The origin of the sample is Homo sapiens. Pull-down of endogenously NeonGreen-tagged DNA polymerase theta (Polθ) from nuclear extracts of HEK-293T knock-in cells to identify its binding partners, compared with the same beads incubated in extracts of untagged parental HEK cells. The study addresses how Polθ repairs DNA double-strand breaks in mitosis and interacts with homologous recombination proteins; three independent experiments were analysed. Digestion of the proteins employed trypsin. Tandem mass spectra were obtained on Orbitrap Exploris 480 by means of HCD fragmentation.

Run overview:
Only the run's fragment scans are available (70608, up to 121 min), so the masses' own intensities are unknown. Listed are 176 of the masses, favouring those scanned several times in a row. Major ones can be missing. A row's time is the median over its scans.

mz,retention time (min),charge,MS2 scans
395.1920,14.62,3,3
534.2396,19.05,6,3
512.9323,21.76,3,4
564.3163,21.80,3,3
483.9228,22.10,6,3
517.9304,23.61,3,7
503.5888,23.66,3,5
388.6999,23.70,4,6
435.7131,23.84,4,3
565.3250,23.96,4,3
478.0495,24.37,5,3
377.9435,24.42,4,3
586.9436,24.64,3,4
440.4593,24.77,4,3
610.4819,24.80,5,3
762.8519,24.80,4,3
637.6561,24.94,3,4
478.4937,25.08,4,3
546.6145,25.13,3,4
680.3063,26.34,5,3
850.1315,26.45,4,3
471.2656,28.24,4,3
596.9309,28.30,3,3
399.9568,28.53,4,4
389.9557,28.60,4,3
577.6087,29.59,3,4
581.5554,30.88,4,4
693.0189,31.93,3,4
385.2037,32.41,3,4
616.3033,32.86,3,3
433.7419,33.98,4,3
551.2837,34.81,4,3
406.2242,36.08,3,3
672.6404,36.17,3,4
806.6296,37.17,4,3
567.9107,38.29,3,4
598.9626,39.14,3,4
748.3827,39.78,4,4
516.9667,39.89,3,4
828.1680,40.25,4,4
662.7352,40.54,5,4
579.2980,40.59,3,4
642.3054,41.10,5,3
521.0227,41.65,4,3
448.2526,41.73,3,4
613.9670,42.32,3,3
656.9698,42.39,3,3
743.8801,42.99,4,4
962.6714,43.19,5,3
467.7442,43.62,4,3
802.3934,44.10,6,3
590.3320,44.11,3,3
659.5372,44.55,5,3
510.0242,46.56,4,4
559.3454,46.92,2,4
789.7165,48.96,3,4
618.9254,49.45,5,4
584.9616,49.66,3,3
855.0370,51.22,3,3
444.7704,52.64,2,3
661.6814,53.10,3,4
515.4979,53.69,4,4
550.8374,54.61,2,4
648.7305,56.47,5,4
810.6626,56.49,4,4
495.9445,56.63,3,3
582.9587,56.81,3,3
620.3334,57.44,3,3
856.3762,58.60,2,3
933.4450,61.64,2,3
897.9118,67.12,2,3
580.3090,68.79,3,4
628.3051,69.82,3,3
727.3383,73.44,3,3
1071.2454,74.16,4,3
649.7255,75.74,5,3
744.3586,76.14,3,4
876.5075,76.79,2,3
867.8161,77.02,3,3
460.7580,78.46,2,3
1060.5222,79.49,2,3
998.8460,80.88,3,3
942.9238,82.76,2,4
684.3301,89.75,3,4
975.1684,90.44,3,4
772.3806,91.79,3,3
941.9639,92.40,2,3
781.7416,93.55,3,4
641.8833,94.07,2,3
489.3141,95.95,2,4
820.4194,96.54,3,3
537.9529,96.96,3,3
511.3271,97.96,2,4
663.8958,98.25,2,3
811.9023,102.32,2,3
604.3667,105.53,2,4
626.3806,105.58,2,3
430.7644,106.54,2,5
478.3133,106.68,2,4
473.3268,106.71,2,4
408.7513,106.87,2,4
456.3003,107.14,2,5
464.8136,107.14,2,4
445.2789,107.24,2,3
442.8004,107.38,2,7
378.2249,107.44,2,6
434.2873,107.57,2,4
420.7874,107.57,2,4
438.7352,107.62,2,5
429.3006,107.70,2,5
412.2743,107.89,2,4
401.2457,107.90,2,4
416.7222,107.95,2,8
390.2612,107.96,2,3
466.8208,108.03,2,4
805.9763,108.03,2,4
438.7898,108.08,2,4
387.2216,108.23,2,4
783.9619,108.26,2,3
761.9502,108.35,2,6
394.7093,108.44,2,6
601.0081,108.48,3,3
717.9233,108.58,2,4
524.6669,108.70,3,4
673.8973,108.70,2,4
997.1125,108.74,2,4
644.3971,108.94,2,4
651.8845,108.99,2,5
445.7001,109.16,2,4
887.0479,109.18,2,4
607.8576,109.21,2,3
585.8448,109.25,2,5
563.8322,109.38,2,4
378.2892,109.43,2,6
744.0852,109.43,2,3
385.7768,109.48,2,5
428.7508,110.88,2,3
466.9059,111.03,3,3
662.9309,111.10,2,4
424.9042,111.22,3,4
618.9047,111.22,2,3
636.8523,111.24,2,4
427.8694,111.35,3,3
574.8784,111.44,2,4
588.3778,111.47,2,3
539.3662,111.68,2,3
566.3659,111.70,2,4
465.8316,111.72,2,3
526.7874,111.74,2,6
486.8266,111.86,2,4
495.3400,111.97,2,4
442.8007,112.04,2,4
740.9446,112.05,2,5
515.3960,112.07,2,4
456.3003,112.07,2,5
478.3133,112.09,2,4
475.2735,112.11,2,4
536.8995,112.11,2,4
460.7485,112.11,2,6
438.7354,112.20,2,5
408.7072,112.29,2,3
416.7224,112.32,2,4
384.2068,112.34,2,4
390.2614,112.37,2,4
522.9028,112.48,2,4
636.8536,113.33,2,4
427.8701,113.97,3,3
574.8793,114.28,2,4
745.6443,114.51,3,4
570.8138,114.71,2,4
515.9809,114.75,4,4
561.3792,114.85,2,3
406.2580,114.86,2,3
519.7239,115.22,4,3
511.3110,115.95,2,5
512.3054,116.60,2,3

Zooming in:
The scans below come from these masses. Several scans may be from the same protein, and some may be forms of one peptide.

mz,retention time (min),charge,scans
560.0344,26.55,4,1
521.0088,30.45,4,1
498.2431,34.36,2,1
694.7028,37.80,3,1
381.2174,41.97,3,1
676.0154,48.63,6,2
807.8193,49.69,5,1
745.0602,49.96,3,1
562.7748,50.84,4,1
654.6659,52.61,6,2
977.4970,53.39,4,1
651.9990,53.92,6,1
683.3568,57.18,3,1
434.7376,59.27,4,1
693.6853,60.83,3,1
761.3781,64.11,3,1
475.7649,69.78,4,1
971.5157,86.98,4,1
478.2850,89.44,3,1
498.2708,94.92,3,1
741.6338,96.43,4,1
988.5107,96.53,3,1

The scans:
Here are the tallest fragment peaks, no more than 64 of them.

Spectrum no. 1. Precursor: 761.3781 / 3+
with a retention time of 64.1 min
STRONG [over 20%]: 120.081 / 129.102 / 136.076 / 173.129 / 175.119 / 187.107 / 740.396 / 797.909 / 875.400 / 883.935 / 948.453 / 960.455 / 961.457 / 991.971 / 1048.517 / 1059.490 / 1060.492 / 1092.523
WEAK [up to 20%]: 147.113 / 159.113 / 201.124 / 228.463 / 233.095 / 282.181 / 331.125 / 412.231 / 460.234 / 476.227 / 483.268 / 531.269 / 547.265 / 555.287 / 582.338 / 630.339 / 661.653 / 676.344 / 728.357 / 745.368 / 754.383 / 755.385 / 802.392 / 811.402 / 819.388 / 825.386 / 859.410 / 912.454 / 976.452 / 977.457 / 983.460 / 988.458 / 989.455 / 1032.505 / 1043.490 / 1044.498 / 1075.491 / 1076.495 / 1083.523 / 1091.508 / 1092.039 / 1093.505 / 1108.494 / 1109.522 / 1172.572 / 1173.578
Matches:
1. VSISEGDDKIEYRAWNPFR (0.99)
From: rRNA 2'-O-methyltransferase fibrillarin (FBL, P22087)
Peaks accounted for:
y1: 175.12
y8(2+): 555.29
y10(2+): 676.34
y11(2+): 740.40
y12(2+): 797.91
y14(2+): 883.94
y15(2+): 948.45
y16(2+): 991.97
y16(3+): 661.65
y17(2+): 1048.52
y18(2+): 1092.04
y18(3+): 728.36
b2: 187.11
b11: 1173.58
y8-NH3: 1092.52
y16-NH3(2+): 983.46
y18-NH3(2+): 1083.52
b3-H2O: 282.18
a2: 159.11
precursor-H2O(3+): 755.39
int(SI-CO): 173.13
int(SI): 201.12
immonium F: 120.08
immonium Y: 136.08

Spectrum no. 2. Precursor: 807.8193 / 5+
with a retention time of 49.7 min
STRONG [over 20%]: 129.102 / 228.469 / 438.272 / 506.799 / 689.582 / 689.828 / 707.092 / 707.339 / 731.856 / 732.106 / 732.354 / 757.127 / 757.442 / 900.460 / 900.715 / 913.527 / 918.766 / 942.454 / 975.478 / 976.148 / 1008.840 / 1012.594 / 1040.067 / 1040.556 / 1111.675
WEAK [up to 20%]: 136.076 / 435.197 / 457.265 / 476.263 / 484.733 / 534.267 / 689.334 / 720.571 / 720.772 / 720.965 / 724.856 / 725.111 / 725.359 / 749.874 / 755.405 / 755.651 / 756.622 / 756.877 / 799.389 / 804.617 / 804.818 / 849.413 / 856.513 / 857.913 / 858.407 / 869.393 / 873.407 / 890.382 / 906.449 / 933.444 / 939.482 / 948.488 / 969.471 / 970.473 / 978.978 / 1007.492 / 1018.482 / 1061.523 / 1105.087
Matches:
1. KMQQENMKPQEQLTLEPYERDHAVVVGVYRPPPK (0.90)
From: rRNA 2'-O-methyltransferase fibrillarin (FBL, P22087)
Peaks accounted for:
y4: 438.27
y6: 757.44
y7: 856.51
y8: 913.53
y8(2+): 457.27
y9: 1012.59
y9(2+): 506.80
y10: 1111.68
y18(2+): 1040.07
b7: 890.38
b8: 1018.48
b14(2+): 857.91
b16(2+): 978.98
b22(3+): 918.77
b23(3+): 942.45
b24(3+): 975.48
y1-H2O: 129.10
b14-NH3(2+): 849.41
b16-NH3(2+): 970.47
int(GVYR): 476.26
immonium Y: 136.08

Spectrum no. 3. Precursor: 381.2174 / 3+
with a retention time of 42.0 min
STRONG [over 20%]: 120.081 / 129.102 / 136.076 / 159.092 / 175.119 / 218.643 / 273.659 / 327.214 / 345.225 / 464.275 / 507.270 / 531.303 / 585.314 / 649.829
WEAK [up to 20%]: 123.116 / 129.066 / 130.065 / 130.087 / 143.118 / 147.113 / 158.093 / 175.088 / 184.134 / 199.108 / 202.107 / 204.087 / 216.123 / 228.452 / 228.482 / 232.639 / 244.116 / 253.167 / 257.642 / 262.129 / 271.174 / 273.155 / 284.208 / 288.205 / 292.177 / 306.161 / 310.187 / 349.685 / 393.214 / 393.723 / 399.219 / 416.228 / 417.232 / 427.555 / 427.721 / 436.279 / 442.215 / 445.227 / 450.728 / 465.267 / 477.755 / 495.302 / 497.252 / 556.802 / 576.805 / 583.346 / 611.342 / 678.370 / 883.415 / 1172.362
Matches:
1. GLRHFWGLR (0.99)
From: Small ribosomal subunit protein uS13 (RPS18, P62269)
Peaks accounted for:
y1: 175.12
y2: 288.21
y3: 345.23
y4: 531.30
y5: 678.37
b3: 327.21
b4: 464.28
b4(2+): 232.64
b5: 611.34
b6(2+): 399.22
b7(2+): 427.72
y1-NH3: 158.09
y2-NH3: 271.17
y4-NH3(2+): 257.64
y7-NH3(2+): 477.76
b3-NH3: 310.19
a2: 143.12
a4: 436.28
a5: 583.35
immonium F: 120.08
immonium W: 159.09

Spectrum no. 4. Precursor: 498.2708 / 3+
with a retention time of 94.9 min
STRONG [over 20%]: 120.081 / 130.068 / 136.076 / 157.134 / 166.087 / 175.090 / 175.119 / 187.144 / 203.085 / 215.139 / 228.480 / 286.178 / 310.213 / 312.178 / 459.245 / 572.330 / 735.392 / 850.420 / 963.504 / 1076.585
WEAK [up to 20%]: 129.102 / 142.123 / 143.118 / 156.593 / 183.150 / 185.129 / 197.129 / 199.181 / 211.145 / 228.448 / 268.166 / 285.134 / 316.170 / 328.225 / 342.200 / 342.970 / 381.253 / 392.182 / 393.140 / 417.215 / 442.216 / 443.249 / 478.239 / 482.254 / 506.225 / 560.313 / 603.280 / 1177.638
Matches:
1. MALTLLDYLFHR (0.99)
From: Protein BANP (BANP, Q8N9N5)
Peaks accounted for:
y1: 175.12
y2: 312.18
y2(2+): 156.59
y3: 459.25
y4: 572.33
y5: 735.39
y6: 850.42
y7: 963.50
y7(2+): 482.25
y8: 1076.59
y9: 1177.64
b2: 203.09
b3: 316.17
b4: 417.22
y3-NH3: 442.22
a2: 175.09
int(AL-CO): 157.13
int(AL): 185.13
int(LT-CO): 187.14
int(LT-H2O): 197.13
int(LT): 215.14
int(ALT-H2O): 268.17
int(FH): 285.13
int(ALT): 286.18
int(LTL-H2O): 310.21
int(LTL): 328.23
int(LLD): 342.20
int(LDY): 392.18
int(TLLD): 443.25
immonium F: 120.08
immonium Y: 136.08

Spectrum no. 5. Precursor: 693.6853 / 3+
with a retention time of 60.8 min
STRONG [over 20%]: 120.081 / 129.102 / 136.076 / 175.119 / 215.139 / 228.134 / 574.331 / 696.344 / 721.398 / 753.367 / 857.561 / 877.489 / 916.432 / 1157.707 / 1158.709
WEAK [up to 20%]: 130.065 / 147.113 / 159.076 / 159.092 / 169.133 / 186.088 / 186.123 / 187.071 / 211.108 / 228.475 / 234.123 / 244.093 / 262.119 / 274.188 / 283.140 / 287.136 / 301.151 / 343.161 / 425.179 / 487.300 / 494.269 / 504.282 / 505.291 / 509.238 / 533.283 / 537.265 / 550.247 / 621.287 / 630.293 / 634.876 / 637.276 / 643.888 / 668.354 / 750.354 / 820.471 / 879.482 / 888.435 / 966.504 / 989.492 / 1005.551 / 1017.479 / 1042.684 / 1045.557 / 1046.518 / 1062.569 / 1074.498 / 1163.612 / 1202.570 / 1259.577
Matches:
1. RYNVYGYTGQGVFSNVVR (0.99)
From: Serine/threonine-protein kinase PRP4 homolog (PRP4K, Q13523)
Peaks accounted for:
y1: 175.12
y2: 274.19
y4: 487.30
y5: 574.33
y6: 721.40
y7: 820.47
y8: 877.49
y9: 1005.55
y10: 1062.57
y11: 1163.61
b4: 533.28
b5: 696.34
b6: 753.37
b7: 916.43
b8: 1017.48
b8(2+): 509.24
b9: 1074.50
b10: 1202.57
b11: 1259.58
b11(2+): 630.29
y9-H2O(2+): 494.27
b11-H2O(2+): 621.29
a4: 505.29
a5: 668.35
a7: 888.44
int(TG): 159.08
int(GQ): 186.09
int(SNV-H2O): 283.14
int(TGQ): 287.14
int(SNV): 301.15
immonium F: 120.08
immonium Y: 136.08
Looks chimeric with: VQDGKPVILLFR [z=2] - b2 228.13, b3 343.16, y7 857.56, y9 1042.68, y10 1157.71

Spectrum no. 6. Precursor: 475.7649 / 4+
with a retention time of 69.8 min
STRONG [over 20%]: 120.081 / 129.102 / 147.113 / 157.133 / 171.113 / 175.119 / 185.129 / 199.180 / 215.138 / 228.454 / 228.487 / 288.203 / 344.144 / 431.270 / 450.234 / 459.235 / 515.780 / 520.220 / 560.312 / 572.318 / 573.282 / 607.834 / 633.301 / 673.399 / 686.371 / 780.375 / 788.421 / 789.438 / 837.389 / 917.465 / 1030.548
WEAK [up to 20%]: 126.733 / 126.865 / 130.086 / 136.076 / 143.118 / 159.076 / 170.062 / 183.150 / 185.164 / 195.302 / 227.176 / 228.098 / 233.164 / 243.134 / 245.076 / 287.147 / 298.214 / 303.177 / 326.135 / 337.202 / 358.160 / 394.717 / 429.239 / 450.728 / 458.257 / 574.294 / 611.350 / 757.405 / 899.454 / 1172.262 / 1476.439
Matches:
1. TKLDDLALLEDLEKQR (0.98)
From: Serine/threonine-protein kinase PRP4 homolog (PRP4K, Q13523)
Peaks accounted for:
y1: 175.12
y2: 303.18
y3: 431.27
y4: 560.31
y5: 673.40
y5(2+): 337.20
y6: 788.42
y6(2+): 394.72
y7: 917.47
y7(2+): 459.24
y8: 1030.55
y8(2+): 515.78
y9(2+): 572.32
y10(2+): 607.83
b4: 458.26
b5: 573.28
b5(2+): 287.15
b6: 686.37
b7: 757.41
y7-H2O: 899.45
y7-H2O(2+): 450.23
y7-NH3(2+): 450.73
int(LA-CO): 157.13
int(LA): 185.13
int(LL-CO): 199.18
int(LE-CO): 215.14
int(LL): 227.18
int(LE): 243.13
int(ED): 245.08
int(LDD): 344.14
int(LED): 358.16

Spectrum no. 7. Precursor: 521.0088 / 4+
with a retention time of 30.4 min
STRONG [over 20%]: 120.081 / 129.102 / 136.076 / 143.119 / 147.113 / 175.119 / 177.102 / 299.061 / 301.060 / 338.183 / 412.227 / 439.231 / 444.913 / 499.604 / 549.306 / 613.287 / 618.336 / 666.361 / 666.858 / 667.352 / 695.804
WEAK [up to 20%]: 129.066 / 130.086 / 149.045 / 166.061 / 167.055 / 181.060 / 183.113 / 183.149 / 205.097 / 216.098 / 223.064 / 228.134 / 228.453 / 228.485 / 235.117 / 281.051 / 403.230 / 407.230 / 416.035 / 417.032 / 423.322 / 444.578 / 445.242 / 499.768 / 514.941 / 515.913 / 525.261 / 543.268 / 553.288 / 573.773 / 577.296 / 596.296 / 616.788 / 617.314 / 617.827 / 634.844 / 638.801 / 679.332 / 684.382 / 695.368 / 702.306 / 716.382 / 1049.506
Matches:
1. GFSQASNLQVHQNVHTGEK (0.60)
From: Zinc finger protein 227 (ZNF227, Q86WZ6), if the peptide is right
Peaks accounted for:
y1: 147.11
y9: 1049.51
y9(2+): 525.26
y12(2+): 695.37
b2: 205.10
y1-H2O: 129.10
y1-NH3: 130.09
a2: 177.10
immonium F: 120.08

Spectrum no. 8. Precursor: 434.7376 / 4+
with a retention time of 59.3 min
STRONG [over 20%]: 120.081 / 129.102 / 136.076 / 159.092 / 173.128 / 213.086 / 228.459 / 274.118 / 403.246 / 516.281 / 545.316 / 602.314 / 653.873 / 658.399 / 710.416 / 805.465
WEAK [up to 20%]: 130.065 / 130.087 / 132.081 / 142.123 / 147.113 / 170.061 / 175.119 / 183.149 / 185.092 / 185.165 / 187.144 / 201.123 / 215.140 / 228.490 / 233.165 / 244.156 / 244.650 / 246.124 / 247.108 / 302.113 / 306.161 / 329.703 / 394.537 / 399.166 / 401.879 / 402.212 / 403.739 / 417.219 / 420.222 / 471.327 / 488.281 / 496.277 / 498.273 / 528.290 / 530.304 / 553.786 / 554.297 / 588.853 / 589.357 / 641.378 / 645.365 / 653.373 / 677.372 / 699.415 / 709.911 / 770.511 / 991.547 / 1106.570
Matches:
1. QYKIPDWFLNRQK (0.99)
From: Small ribosomal subunit protein uS13 (RPS18, P62269)
Peaks accounted for:
y1: 147.11
y4: 545.32
y5: 658.40
y5(2+): 329.70
y6: 805.47
y7: 991.55
y7(2+): 496.28
y8: 1106.57
y8(2+): 553.79
y9(2+): 602.31
y9(3+): 401.88
b3: 420.22
y1-H2O: 129.10
y1-NH3: 130.09
y4-NH3: 528.29
y5-NH3: 641.38
b2-H2O: 274.12
b3-H2O: 402.21
b4-NH3: 516.28
int(PD-CO): 185.09
int(PD): 213.09
int(DW): 302.11
int(PDW): 399.17
immonium F: 120.08
immonium Y: 136.08
immonium W: 159.09

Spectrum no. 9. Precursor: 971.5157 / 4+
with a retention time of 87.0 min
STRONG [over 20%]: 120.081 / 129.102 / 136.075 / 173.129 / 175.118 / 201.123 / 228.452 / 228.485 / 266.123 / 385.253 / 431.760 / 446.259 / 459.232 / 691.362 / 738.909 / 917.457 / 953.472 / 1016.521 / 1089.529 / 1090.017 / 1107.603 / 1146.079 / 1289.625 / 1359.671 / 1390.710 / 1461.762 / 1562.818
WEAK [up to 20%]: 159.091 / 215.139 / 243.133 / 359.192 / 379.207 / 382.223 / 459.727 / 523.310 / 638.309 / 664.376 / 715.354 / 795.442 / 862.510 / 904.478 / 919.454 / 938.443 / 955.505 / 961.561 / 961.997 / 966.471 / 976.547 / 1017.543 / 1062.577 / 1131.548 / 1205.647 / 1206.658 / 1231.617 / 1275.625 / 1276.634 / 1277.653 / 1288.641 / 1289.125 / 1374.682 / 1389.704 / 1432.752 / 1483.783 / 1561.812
Matches:
1. SIKPTHVVVTLEDGIIGCIHASHILDDVPEGTSPTTK isolated at M+3 (0.90)
From: Protein RRP5 homolog (PDCD11, Q14690)
Peaks accounted for:
y4: 446.26
y7: 691.36
y9: 917.46
y9(2+): 459.23
y10: 1016.52
y11: 1131.55
y13: 1359.67
y21(2+): 1089.53
y22(2+): 1146.08
y25(2+): 1288.64
b2: 201.12
b6: 664.38
b7(2+): 382.22
b8: 862.51
b8(2+): 431.76
b14(2+): 738.91
b15(2+): 795.44
b27(2+): 1432.75
b27(3+): 955.51
y1-H2O: 129.10
b10-NH3(2+): 523.31
a2: 173.13

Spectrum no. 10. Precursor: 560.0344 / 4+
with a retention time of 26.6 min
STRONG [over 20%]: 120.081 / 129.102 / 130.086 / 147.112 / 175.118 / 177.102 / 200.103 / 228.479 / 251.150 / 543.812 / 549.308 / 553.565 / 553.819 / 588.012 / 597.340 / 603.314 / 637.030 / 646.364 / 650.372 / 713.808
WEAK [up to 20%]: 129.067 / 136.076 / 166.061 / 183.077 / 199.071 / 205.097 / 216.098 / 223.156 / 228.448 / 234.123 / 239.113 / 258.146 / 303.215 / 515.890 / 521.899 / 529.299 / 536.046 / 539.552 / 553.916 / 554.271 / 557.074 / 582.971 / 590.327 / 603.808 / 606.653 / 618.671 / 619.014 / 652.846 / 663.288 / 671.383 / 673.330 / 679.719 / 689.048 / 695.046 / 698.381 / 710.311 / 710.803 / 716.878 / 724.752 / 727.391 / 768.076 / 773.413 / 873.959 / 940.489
Matches:
1. GFSQASNLQVHQNVHTGEKR (0.99)
From: Zinc finger protein 227 (ZNF227, Q86WZ6)
Peaks accounted for:
y1: 175.12
y2: 303.22
y5: 590.33
y6: 727.39
y8: 940.49
y10(2+): 603.31
y11(2+): 652.85
y12(2+): 716.88
y13(2+): 773.41
y15(2+): 873.96
y15(3+): 582.97
y16(3+): 606.65
b2: 205.10
a2: 177.10
immonium F: 120.08

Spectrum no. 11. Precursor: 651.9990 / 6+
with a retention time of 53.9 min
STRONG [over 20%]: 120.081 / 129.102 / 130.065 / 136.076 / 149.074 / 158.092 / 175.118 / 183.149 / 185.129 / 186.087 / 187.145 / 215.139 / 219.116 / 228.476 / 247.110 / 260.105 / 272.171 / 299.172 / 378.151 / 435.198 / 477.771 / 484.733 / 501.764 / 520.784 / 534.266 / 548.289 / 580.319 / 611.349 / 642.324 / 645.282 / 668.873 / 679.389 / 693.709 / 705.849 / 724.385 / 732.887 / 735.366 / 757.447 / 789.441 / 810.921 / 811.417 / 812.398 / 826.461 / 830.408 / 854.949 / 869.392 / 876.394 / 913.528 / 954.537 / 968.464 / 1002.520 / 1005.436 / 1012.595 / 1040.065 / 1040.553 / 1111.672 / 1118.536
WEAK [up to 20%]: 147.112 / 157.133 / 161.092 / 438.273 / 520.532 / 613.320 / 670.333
Relative to scan 2, the neutral mass is about 128.11 Da lighter. Recurring here: that scan's y4, y6, y8, y9, y10 and y18(2+).
Matches:
1. MQQENMKPQEQLTLEPYERDHAVVVGVYRPPPK (0.90)
From: rRNA 2'-O-methyltransferase fibrillarin (FBL, P22087)
Peaks accounted for:
y1: 147.11
y4: 438.27
y6: 757.45
y8: 913.53
y9: 1012.60
y10: 1111.67
y18(2+): 1040.07
y18(3+): 693.71
b2: 260.11
y1-H2O: 129.10
immonium Y: 136.08

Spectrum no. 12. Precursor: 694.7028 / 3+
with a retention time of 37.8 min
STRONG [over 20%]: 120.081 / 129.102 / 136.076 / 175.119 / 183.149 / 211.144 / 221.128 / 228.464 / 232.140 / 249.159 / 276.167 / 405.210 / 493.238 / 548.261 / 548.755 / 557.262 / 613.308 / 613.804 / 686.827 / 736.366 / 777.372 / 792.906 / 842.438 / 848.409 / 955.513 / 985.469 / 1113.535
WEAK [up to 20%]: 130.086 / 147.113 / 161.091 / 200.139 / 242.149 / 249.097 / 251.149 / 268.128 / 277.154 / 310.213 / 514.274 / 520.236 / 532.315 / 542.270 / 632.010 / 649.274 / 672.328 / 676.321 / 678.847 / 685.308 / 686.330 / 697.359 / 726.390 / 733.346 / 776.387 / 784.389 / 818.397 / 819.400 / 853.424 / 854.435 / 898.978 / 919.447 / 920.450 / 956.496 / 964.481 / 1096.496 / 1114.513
Matches:
1. TSPLVLDSNTVTQGHTAGRK (0.90)
From: Transmembrane protein 131 (TMEM131, Q92545)
Peaks accounted for:
y1: 147.11
y5: 532.32
y9: 955.51
y13(2+): 678.85
y14(2+): 736.37
y15(2+): 792.91
y16(2+): 842.44
y17(2+): 898.98
y18(3+): 632.01
b7: 726.39
y1-H2O: 129.10
y1-NH3: 130.09
y15-NH3(2+): 784.39
b3-H2O: 268.13
b17-NH3(2+): 853.42
a2: 161.09

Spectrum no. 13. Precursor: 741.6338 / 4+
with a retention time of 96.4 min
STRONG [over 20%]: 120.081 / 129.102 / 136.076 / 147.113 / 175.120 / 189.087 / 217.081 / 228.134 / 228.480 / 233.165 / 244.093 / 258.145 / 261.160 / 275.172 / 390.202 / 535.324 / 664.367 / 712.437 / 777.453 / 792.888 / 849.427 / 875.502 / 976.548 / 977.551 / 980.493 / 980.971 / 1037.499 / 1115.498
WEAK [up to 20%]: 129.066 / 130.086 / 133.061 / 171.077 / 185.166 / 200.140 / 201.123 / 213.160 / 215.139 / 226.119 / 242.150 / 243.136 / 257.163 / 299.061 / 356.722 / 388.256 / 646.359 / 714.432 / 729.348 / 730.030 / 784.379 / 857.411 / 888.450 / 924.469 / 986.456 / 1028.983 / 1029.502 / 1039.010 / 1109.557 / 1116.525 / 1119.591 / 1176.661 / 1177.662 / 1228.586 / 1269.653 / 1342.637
Matches:
1. SENERLQEELNKNLFDNLIEFLQK (0.99)
From: Origin recognition complex subunit 3 (ORC3, Q9UBD5)
Peaks accounted for:
y1: 147.11
y2: 275.17
y3: 388.26
y4: 535.32
y5: 664.37
y6: 777.45
b2: 217.08
b6: 729.35
b7: 857.41
b8: 986.46
b9: 1115.50
b10: 1228.59
b11: 1342.64
b13(2+): 792.89
b14(2+): 849.43
b17(2+): 1037.50
y1-H2O: 129.10
y1-NH3: 130.09
y2-H2O: 257.16
y2-NH3: 258.15
y5-H2O: 646.36
b13-NH3(2+): 784.38
b17-NH3(2+): 1028.98
a2: 189.09
int(LN-CO): 200.14
int(EL-CO): 215.14
int(LN): 228.13
int(LQ): 242.15
int(EL): 243.14
int(EN): 244.09
int(IEF): 390.20
immonium F: 120.08
Looks chimeric with: LFAGALAGTTAASLTYPLDLVR [z=3] - y1 175.12, b2 261.16, y6 712.44, y7 875.50, y8 976.55, y10 1176.66

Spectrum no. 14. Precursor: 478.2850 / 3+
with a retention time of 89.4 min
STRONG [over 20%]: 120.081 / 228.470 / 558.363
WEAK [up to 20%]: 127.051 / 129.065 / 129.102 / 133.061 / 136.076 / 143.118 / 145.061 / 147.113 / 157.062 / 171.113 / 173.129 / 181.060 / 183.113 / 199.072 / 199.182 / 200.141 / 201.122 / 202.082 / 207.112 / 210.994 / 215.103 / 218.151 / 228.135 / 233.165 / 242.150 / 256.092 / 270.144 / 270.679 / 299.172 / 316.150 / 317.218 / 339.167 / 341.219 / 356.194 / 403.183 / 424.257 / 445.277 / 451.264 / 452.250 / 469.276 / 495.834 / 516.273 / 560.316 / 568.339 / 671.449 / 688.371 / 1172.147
Matches:
1. LSSLDVFIIGAVAK (0.99)
From: Peroxisomal membrane protein PMP34 (SLC25A17, O43808)
Peaks accounted for:
y1: 147.11
y2: 218.15
y3: 317.22
y5: 445.28
y6: 558.36
y7: 671.45
b2: 201.12
b5: 516.27
y1-H2O: 129.10
y2-H2O: 200.14
b2-H2O: 183.11
b3-H2O: 270.14
a2: 173.13
int(GAV): 228.14
int(IGA): 242.15
int(GAVA): 299.17
int(SLD): 316.15
int(IGAV): 341.22
int(SSLD): 403.18
immonium F: 120.08

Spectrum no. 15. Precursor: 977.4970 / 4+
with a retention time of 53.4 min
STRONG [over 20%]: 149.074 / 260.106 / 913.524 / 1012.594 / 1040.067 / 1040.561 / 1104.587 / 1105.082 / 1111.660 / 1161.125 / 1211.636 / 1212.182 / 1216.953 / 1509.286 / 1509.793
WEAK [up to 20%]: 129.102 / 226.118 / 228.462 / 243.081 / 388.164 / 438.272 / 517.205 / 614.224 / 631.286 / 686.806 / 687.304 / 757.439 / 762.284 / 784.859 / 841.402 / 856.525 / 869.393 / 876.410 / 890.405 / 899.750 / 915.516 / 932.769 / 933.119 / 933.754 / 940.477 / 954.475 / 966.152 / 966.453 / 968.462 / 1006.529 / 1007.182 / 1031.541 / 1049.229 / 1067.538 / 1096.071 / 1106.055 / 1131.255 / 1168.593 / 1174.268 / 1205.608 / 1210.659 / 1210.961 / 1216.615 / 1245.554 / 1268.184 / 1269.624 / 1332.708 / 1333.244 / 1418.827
The same neutral mass as scan 11, at another charge. Shared peaks include scan 11's b2, y4, y6, y8, y9, y10 and y18(2+).
Matches:
1. MQQENMKPQEQLTLEPYERDHAVVVGVYRPPPK (0.99)
From: rRNA 2'-O-methyltransferase fibrillarin (FBL, P22087)
Peaks accounted for:
y4: 438.27
y6: 757.44
y8: 913.52
y9: 1012.59
y10: 1111.66
y13: 1418.83
y18(2+): 1040.07
y19(2+): 1104.59
y20(2+): 1161.13
y21(2+): 1211.64
y22(2+): 1268.18
y26(2+): 1509.29
y26(3+): 1006.53
y27(3+): 1049.23
y31(3+): 1216.62
b2: 260.11
b3: 388.16
b4: 517.21
b6: 762.28
b11(2+): 686.81
b22(3+): 899.75
b23(3+): 932.77
y1-H2O: 129.10
y18-NH3(2+): 1031.54
y19-NH3(2+): 1096.07
b2-NH3: 243.08
b5-NH3: 614.22
b13-H2O(2+): 784.86
b14-H2O(2+): 841.40
int(PQ): 226.12
b11(2+) iso1: 687.30
y18(2+) iso1: 1040.56
y19(2+) iso1: 1105.08
y31(3+) iso1: 1216.95
y26(2+) iso1: 1509.79

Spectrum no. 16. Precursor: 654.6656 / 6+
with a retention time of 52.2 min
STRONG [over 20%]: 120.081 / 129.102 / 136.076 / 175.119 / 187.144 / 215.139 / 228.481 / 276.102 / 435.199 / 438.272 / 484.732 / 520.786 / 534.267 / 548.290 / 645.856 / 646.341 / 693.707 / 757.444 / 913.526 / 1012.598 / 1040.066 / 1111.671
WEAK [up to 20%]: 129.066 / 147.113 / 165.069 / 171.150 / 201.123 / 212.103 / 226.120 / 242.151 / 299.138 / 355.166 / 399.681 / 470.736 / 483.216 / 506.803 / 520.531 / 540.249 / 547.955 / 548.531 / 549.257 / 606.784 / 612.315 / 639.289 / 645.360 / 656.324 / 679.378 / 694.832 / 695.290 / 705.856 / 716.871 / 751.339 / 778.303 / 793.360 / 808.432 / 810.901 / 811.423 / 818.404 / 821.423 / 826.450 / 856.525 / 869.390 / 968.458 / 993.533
Compared with scan 15, the neutral mass is about 15.99 Da heavier. The peaks in common include that scan's y4, y6, y8, y9, y10 and y18(2+). Shifted by that mass: scan 15's b2 to 276.10.
Matches:
1. M(+15.99)QQENMKPQEQLTLEPYERDHAVVVGVYRPPPK (0.85)
From: rRNA 2'-O-methyltransferase fibrillarin (FBL, P22087)
Peaks accounted for:
y1: 147.11
y4: 438.27
y6: 757.44
y8: 913.53
y9: 1012.60
y9(2+): 506.80
y10: 1111.67
y18(2+): 1040.07
y18(3+): 693.71
b2: 276.10
b12(2+): 751.34
y1-H2O: 129.10
b2-CH4SO: 212.10
b13-NH3(2+): 793.36
immonium Y: 136.08

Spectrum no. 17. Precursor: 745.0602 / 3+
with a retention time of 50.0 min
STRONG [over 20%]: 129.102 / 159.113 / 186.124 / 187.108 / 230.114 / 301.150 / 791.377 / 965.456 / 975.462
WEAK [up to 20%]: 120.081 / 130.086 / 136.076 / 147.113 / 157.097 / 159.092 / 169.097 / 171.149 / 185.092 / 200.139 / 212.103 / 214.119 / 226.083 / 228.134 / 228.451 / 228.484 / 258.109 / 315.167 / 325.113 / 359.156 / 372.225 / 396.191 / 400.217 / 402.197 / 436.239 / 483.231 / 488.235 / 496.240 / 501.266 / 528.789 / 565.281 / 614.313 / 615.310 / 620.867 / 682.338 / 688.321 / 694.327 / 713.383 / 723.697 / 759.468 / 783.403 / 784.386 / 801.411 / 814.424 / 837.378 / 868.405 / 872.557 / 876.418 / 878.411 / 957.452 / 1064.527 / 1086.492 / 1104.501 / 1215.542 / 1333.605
Matches:
1. GKEDALVTKNLVPGESVYGEK (0.99)
From: rRNA 2'-O-methyltransferase fibrillarin (FBL, P22087)
Peaks accounted for:
y1: 147.11
y4: 496.24
y6: 682.34
y8: 868.41
y9: 965.46
y9(2+): 483.23
y10: 1064.53
b2: 186.12
b3: 315.17
b6: 614.31
b7: 713.38
b8: 814.42
b10(2+): 528.79
y1-H2O: 129.10
y1-NH3: 130.09
b2-NH3: 169.10
immonium Y: 136.08
Looks chimeric with: SVNVSSNLVTQEPSPEETSTK [z=3] - b2 187.11, b3 301.15, b4 400.22, y4 436.24, y5 565.28, b7 688.32, y6 694.33, y7 791.38, b8 801.41, y8 878.41, y9 975.46, y10 1104.50, y12 1333.61

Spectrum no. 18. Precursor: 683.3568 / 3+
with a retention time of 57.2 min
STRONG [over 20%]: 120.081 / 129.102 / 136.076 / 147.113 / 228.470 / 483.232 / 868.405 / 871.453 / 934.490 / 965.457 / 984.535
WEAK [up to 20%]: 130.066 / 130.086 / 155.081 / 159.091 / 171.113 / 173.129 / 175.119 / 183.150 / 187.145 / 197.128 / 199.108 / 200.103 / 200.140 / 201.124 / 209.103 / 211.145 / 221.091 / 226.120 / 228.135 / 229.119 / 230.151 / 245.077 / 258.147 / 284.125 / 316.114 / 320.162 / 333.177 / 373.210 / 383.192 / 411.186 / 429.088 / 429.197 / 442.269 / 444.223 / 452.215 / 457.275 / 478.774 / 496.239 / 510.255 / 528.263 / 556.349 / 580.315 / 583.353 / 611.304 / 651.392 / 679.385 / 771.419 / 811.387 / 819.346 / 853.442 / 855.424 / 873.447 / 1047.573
Relative to scan 17, the neutral mass is about 185.11 Da lighter. Recurring here: scan 17's y1, y4, y8, y9 and y9(2+). Shifted by that mass: scan 17's b6 to 429.20 (b4 here), b7 to 528.26 (b5 here).
Matches:
1. EDALVTKNLVPGESVYGEK (0.99)
From: rRNA 2'-O-methyltransferase fibrillarin (FBL, P22087)
Peaks accounted for:
y1: 147.11
y3: 333.18
y4: 496.24
y7: 811.39
y8: 868.41
y9: 965.46
y9(2+): 483.23
b2: 245.08
b3: 316.11
b4: 429.20
b5: 528.26
b8: 871.45
b9: 984.54
y1-H2O: 129.10
y1-NH3: 130.09
y2-H2O: 258.15
y2-NH3(2+): 130.07
b4-H2O: 411.19
b5-H2O: 510.26
b6-H2O: 611.30
b8-H2O: 853.44
int(PG): 155.08
int(VT-CO): 173.13
int(VP): 197.13
int(NL-CO): 200.14
int(VT): 201.12
int(NL): 228.14
int(TK): 230.15
int(PGE): 284.13
int(VPGE): 383.19
int(TKNL): 457.28
immonium Y: 136.08
Looks chimeric with: YGVIYSTPLPEK [z=2] - b2 221.09, b3 320.16, y3 373.21, y8 934.49, y9 1047.57

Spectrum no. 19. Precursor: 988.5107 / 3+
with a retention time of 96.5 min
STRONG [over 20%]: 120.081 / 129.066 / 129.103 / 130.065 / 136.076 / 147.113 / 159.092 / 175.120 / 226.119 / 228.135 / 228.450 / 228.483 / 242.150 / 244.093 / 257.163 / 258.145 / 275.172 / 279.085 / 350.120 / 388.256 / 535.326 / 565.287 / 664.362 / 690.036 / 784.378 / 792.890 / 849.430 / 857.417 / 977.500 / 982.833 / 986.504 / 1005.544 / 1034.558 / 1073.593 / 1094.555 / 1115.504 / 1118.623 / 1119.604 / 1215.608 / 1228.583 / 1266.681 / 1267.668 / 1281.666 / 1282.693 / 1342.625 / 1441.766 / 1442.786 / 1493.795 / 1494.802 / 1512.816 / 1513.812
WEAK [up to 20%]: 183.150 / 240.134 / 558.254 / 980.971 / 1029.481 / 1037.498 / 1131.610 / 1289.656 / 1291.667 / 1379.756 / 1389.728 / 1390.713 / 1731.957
Same neutral mass as scan 13, at another charge and at about the same time. The peaks in common include that scan's b13(2+), b14(2+), b17(2+), y1, y2, y3, y4 and y5.
Matches:
1. SENERLQEELNKNLFDNLIEFLQK (0.99)
From: Origin recognition complex subunit 3 (ORC3, Q9UBD5)
Peaks accounted for:
y1: 147.11
y2: 275.17
y3: 388.26
y4: 535.33
y5: 664.36
y9: 1119.60
y10: 1266.68
y11: 1379.76
y12: 1493.80
b7: 857.42
b9: 1115.50
b9(2+): 558.25
b10: 1228.58
b11: 1342.63
b13(2+): 792.89
b14(2+): 849.43
b17(2+): 1037.50
y1-H2O: 129.10
y2-H2O: 257.16
y2-NH3: 258.15
b13-NH3(2+): 784.38
precursor-NH3(3+): 982.83
immonium F: 120.08
y12 iso1: 1494.80

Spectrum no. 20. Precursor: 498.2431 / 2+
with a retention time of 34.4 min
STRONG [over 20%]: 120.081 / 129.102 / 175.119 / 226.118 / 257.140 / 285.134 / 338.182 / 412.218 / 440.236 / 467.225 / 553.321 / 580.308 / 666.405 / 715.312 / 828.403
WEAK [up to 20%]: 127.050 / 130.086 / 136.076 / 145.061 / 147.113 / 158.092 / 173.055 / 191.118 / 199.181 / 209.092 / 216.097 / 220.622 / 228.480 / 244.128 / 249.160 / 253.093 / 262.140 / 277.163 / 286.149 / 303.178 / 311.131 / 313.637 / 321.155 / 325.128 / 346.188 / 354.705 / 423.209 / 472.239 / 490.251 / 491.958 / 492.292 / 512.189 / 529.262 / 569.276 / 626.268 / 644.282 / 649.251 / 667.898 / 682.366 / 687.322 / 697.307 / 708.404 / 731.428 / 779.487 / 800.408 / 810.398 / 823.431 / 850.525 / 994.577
Matches:
1. GDDKIEYR (0.99)
From: rRNA 2'-O-methyltransferase fibrillarin (FBL, P22087)
Peaks accounted for:
y1: 175.12
y2: 338.18
y3: 467.23
y4: 580.31
y5: 708.40
y5(2+): 354.71
y6: 823.43
y6(2+): 412.22
b2: 173.06
b5: 529.26
y1-NH3: 158.09
y2-NH3: 321.16
a2: 145.06
int(DDKI): 472.24
immonium Y: 136.08

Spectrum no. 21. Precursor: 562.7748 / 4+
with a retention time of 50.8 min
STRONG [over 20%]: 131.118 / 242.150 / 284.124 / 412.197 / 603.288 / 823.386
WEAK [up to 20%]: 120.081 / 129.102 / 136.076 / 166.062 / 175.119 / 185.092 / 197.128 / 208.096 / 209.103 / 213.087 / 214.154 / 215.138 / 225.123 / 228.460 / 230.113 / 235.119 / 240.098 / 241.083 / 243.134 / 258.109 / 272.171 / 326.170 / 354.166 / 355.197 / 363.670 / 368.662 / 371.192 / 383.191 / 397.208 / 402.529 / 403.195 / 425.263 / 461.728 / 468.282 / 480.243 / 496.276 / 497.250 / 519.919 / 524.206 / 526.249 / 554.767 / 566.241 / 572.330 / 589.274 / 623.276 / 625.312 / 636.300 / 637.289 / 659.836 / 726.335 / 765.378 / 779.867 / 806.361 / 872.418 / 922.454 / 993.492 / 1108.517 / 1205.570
Matches:
1. HAGEEVFTSKEEANFFIHR (0.90)
From: Transmembrane gamma-carboxyglutamic acid protein 4 (PRRG4, Q9BZD6)
Peaks accounted for:
y1: 175.12
y3: 425.26
y4: 572.33
b2: 209.10
b5: 524.21
b6: 623.28
immonium F: 120.08

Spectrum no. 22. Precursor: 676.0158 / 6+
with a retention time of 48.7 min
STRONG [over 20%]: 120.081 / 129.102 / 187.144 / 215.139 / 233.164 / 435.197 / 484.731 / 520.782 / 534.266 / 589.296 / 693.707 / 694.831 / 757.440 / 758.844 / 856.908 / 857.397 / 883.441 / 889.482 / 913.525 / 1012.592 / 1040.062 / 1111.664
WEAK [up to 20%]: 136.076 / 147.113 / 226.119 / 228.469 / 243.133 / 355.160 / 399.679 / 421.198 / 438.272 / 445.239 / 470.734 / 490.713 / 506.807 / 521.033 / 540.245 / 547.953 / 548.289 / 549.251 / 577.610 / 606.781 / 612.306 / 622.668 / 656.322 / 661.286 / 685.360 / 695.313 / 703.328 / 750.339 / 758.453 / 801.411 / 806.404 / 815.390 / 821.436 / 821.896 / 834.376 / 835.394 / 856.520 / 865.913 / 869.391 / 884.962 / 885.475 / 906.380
Matches:
1. KM(+15.99)QQENMKPQEQLTLEPYERDHAVVVGVYRPPPK (0.50)
2. KMQQENM(+15.99)KPQEQLTLEPYERDHAVVVGVYRPPPK (0.40)
From: rRNA 2'-O-methyltransferase fibrillarin (FBL, P22087)
Fragments explained for the leading candidate:
y1: 147.11
y4: 438.27
y6: 757.44
y8: 913.53
y9: 1012.59
y9(2+): 506.81
y10: 1111.66
y18(2+): 1040.06
y18(3+): 693.71
b7: 906.38
b12(2+): 758.84
b13(2+): 815.39
b14(2+): 865.91
b14(3+): 577.61
y1-H2O: 129.10
b12-NH3(2+): 750.34
b14-H2O(2+): 856.91
b14-NH3(2+): 857.40
int(PQE): 355.16
immonium Y: 136.08

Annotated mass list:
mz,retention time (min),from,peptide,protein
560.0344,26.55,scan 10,GFSQASNLQVHQNVHTGEKR,ZNF227
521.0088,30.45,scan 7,GFSQASNLQVHQNVHTGEK (uncertain),"ZNF227, if the peptide is right"
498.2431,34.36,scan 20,GDDKIEYR,FBL
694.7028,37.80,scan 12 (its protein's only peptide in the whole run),TSPLVLDSNTVTQGHTAGRK,TMEM131 (rests on one peptide)
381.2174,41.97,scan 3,GLRHFWGLR,RPS18
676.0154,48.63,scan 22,KM(+15.99)QQENMKPQEQLTLEPYERDHAVVVGVYRPPPK (site uncertain),FBL
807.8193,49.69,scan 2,KMQQENMKPQEQLTLEPYERDHAVVVGVYRPPPK,FBL
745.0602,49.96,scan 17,GKEDALVTKNLVPGESVYGEK,FBL
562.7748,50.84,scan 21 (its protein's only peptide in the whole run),HAGEEVFTSKEEANFFIHR,PRRG4 (rests on one peptide)
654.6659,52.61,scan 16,M(+15.99)QQENMKPQEQLTLEPYERDHAVVVGVYRPPPK,FBL
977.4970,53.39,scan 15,MQQENMKPQEQLTLEPYERDHAVVVGVYRPPPK,FBL
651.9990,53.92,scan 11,MQQENMKPQEQLTLEPYERDHAVVVGVYRPPPK,FBL
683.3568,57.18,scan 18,EDALVTKNLVPGESVYGEK,FBL
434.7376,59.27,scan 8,QYKIPDWFLNRQK,RPS18
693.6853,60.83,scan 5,RYNVYGYTGQGVFSNVVR,PRP4K
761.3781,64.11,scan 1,VSISEGDDKIEYRAWNPFR,FBL
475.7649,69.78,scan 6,TKLDDLALLEDLEKQR,PRP4K
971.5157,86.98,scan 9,SIKPTHVVVTLEDGIIGCIHASHILDDVPEGTSPTTK isolated at M+3,PDCD11
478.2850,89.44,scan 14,LSSLDVFIIGAVAK,SLC25A17
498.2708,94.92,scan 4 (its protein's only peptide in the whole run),MALTLLDYLFHR,BANP (rests on one peptide)
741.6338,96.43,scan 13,SENERLQEELNKNLFDNLIEFLQK,ORC3
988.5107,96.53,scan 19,SENERLQEELNKNLFDNLIEFLQK,ORC3

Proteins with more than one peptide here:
- Scans 1, 2, 11, 15, 16, 17, 18, 20 and 22: 6 peptides of rRNA 2'-O-methyltransferase fibrillarin (FBL, P22087). These scans cover residues 101-121, 123-141 and 285-318 of its 321 residues.
- Scans 3 and 8: 2 peptides of Small ribosomal subunit protein uS13 (RPS18, P62269). These scans cover residues 76-88 and 122-130 of its 152 residues.
- Scans 5 and 6: 2 peptides of Serine/threonine-protein kinase PRP4 homolog (PRP4K, Q13523). These scans cover residues 98-113 and 686-703 of its 1007 residues.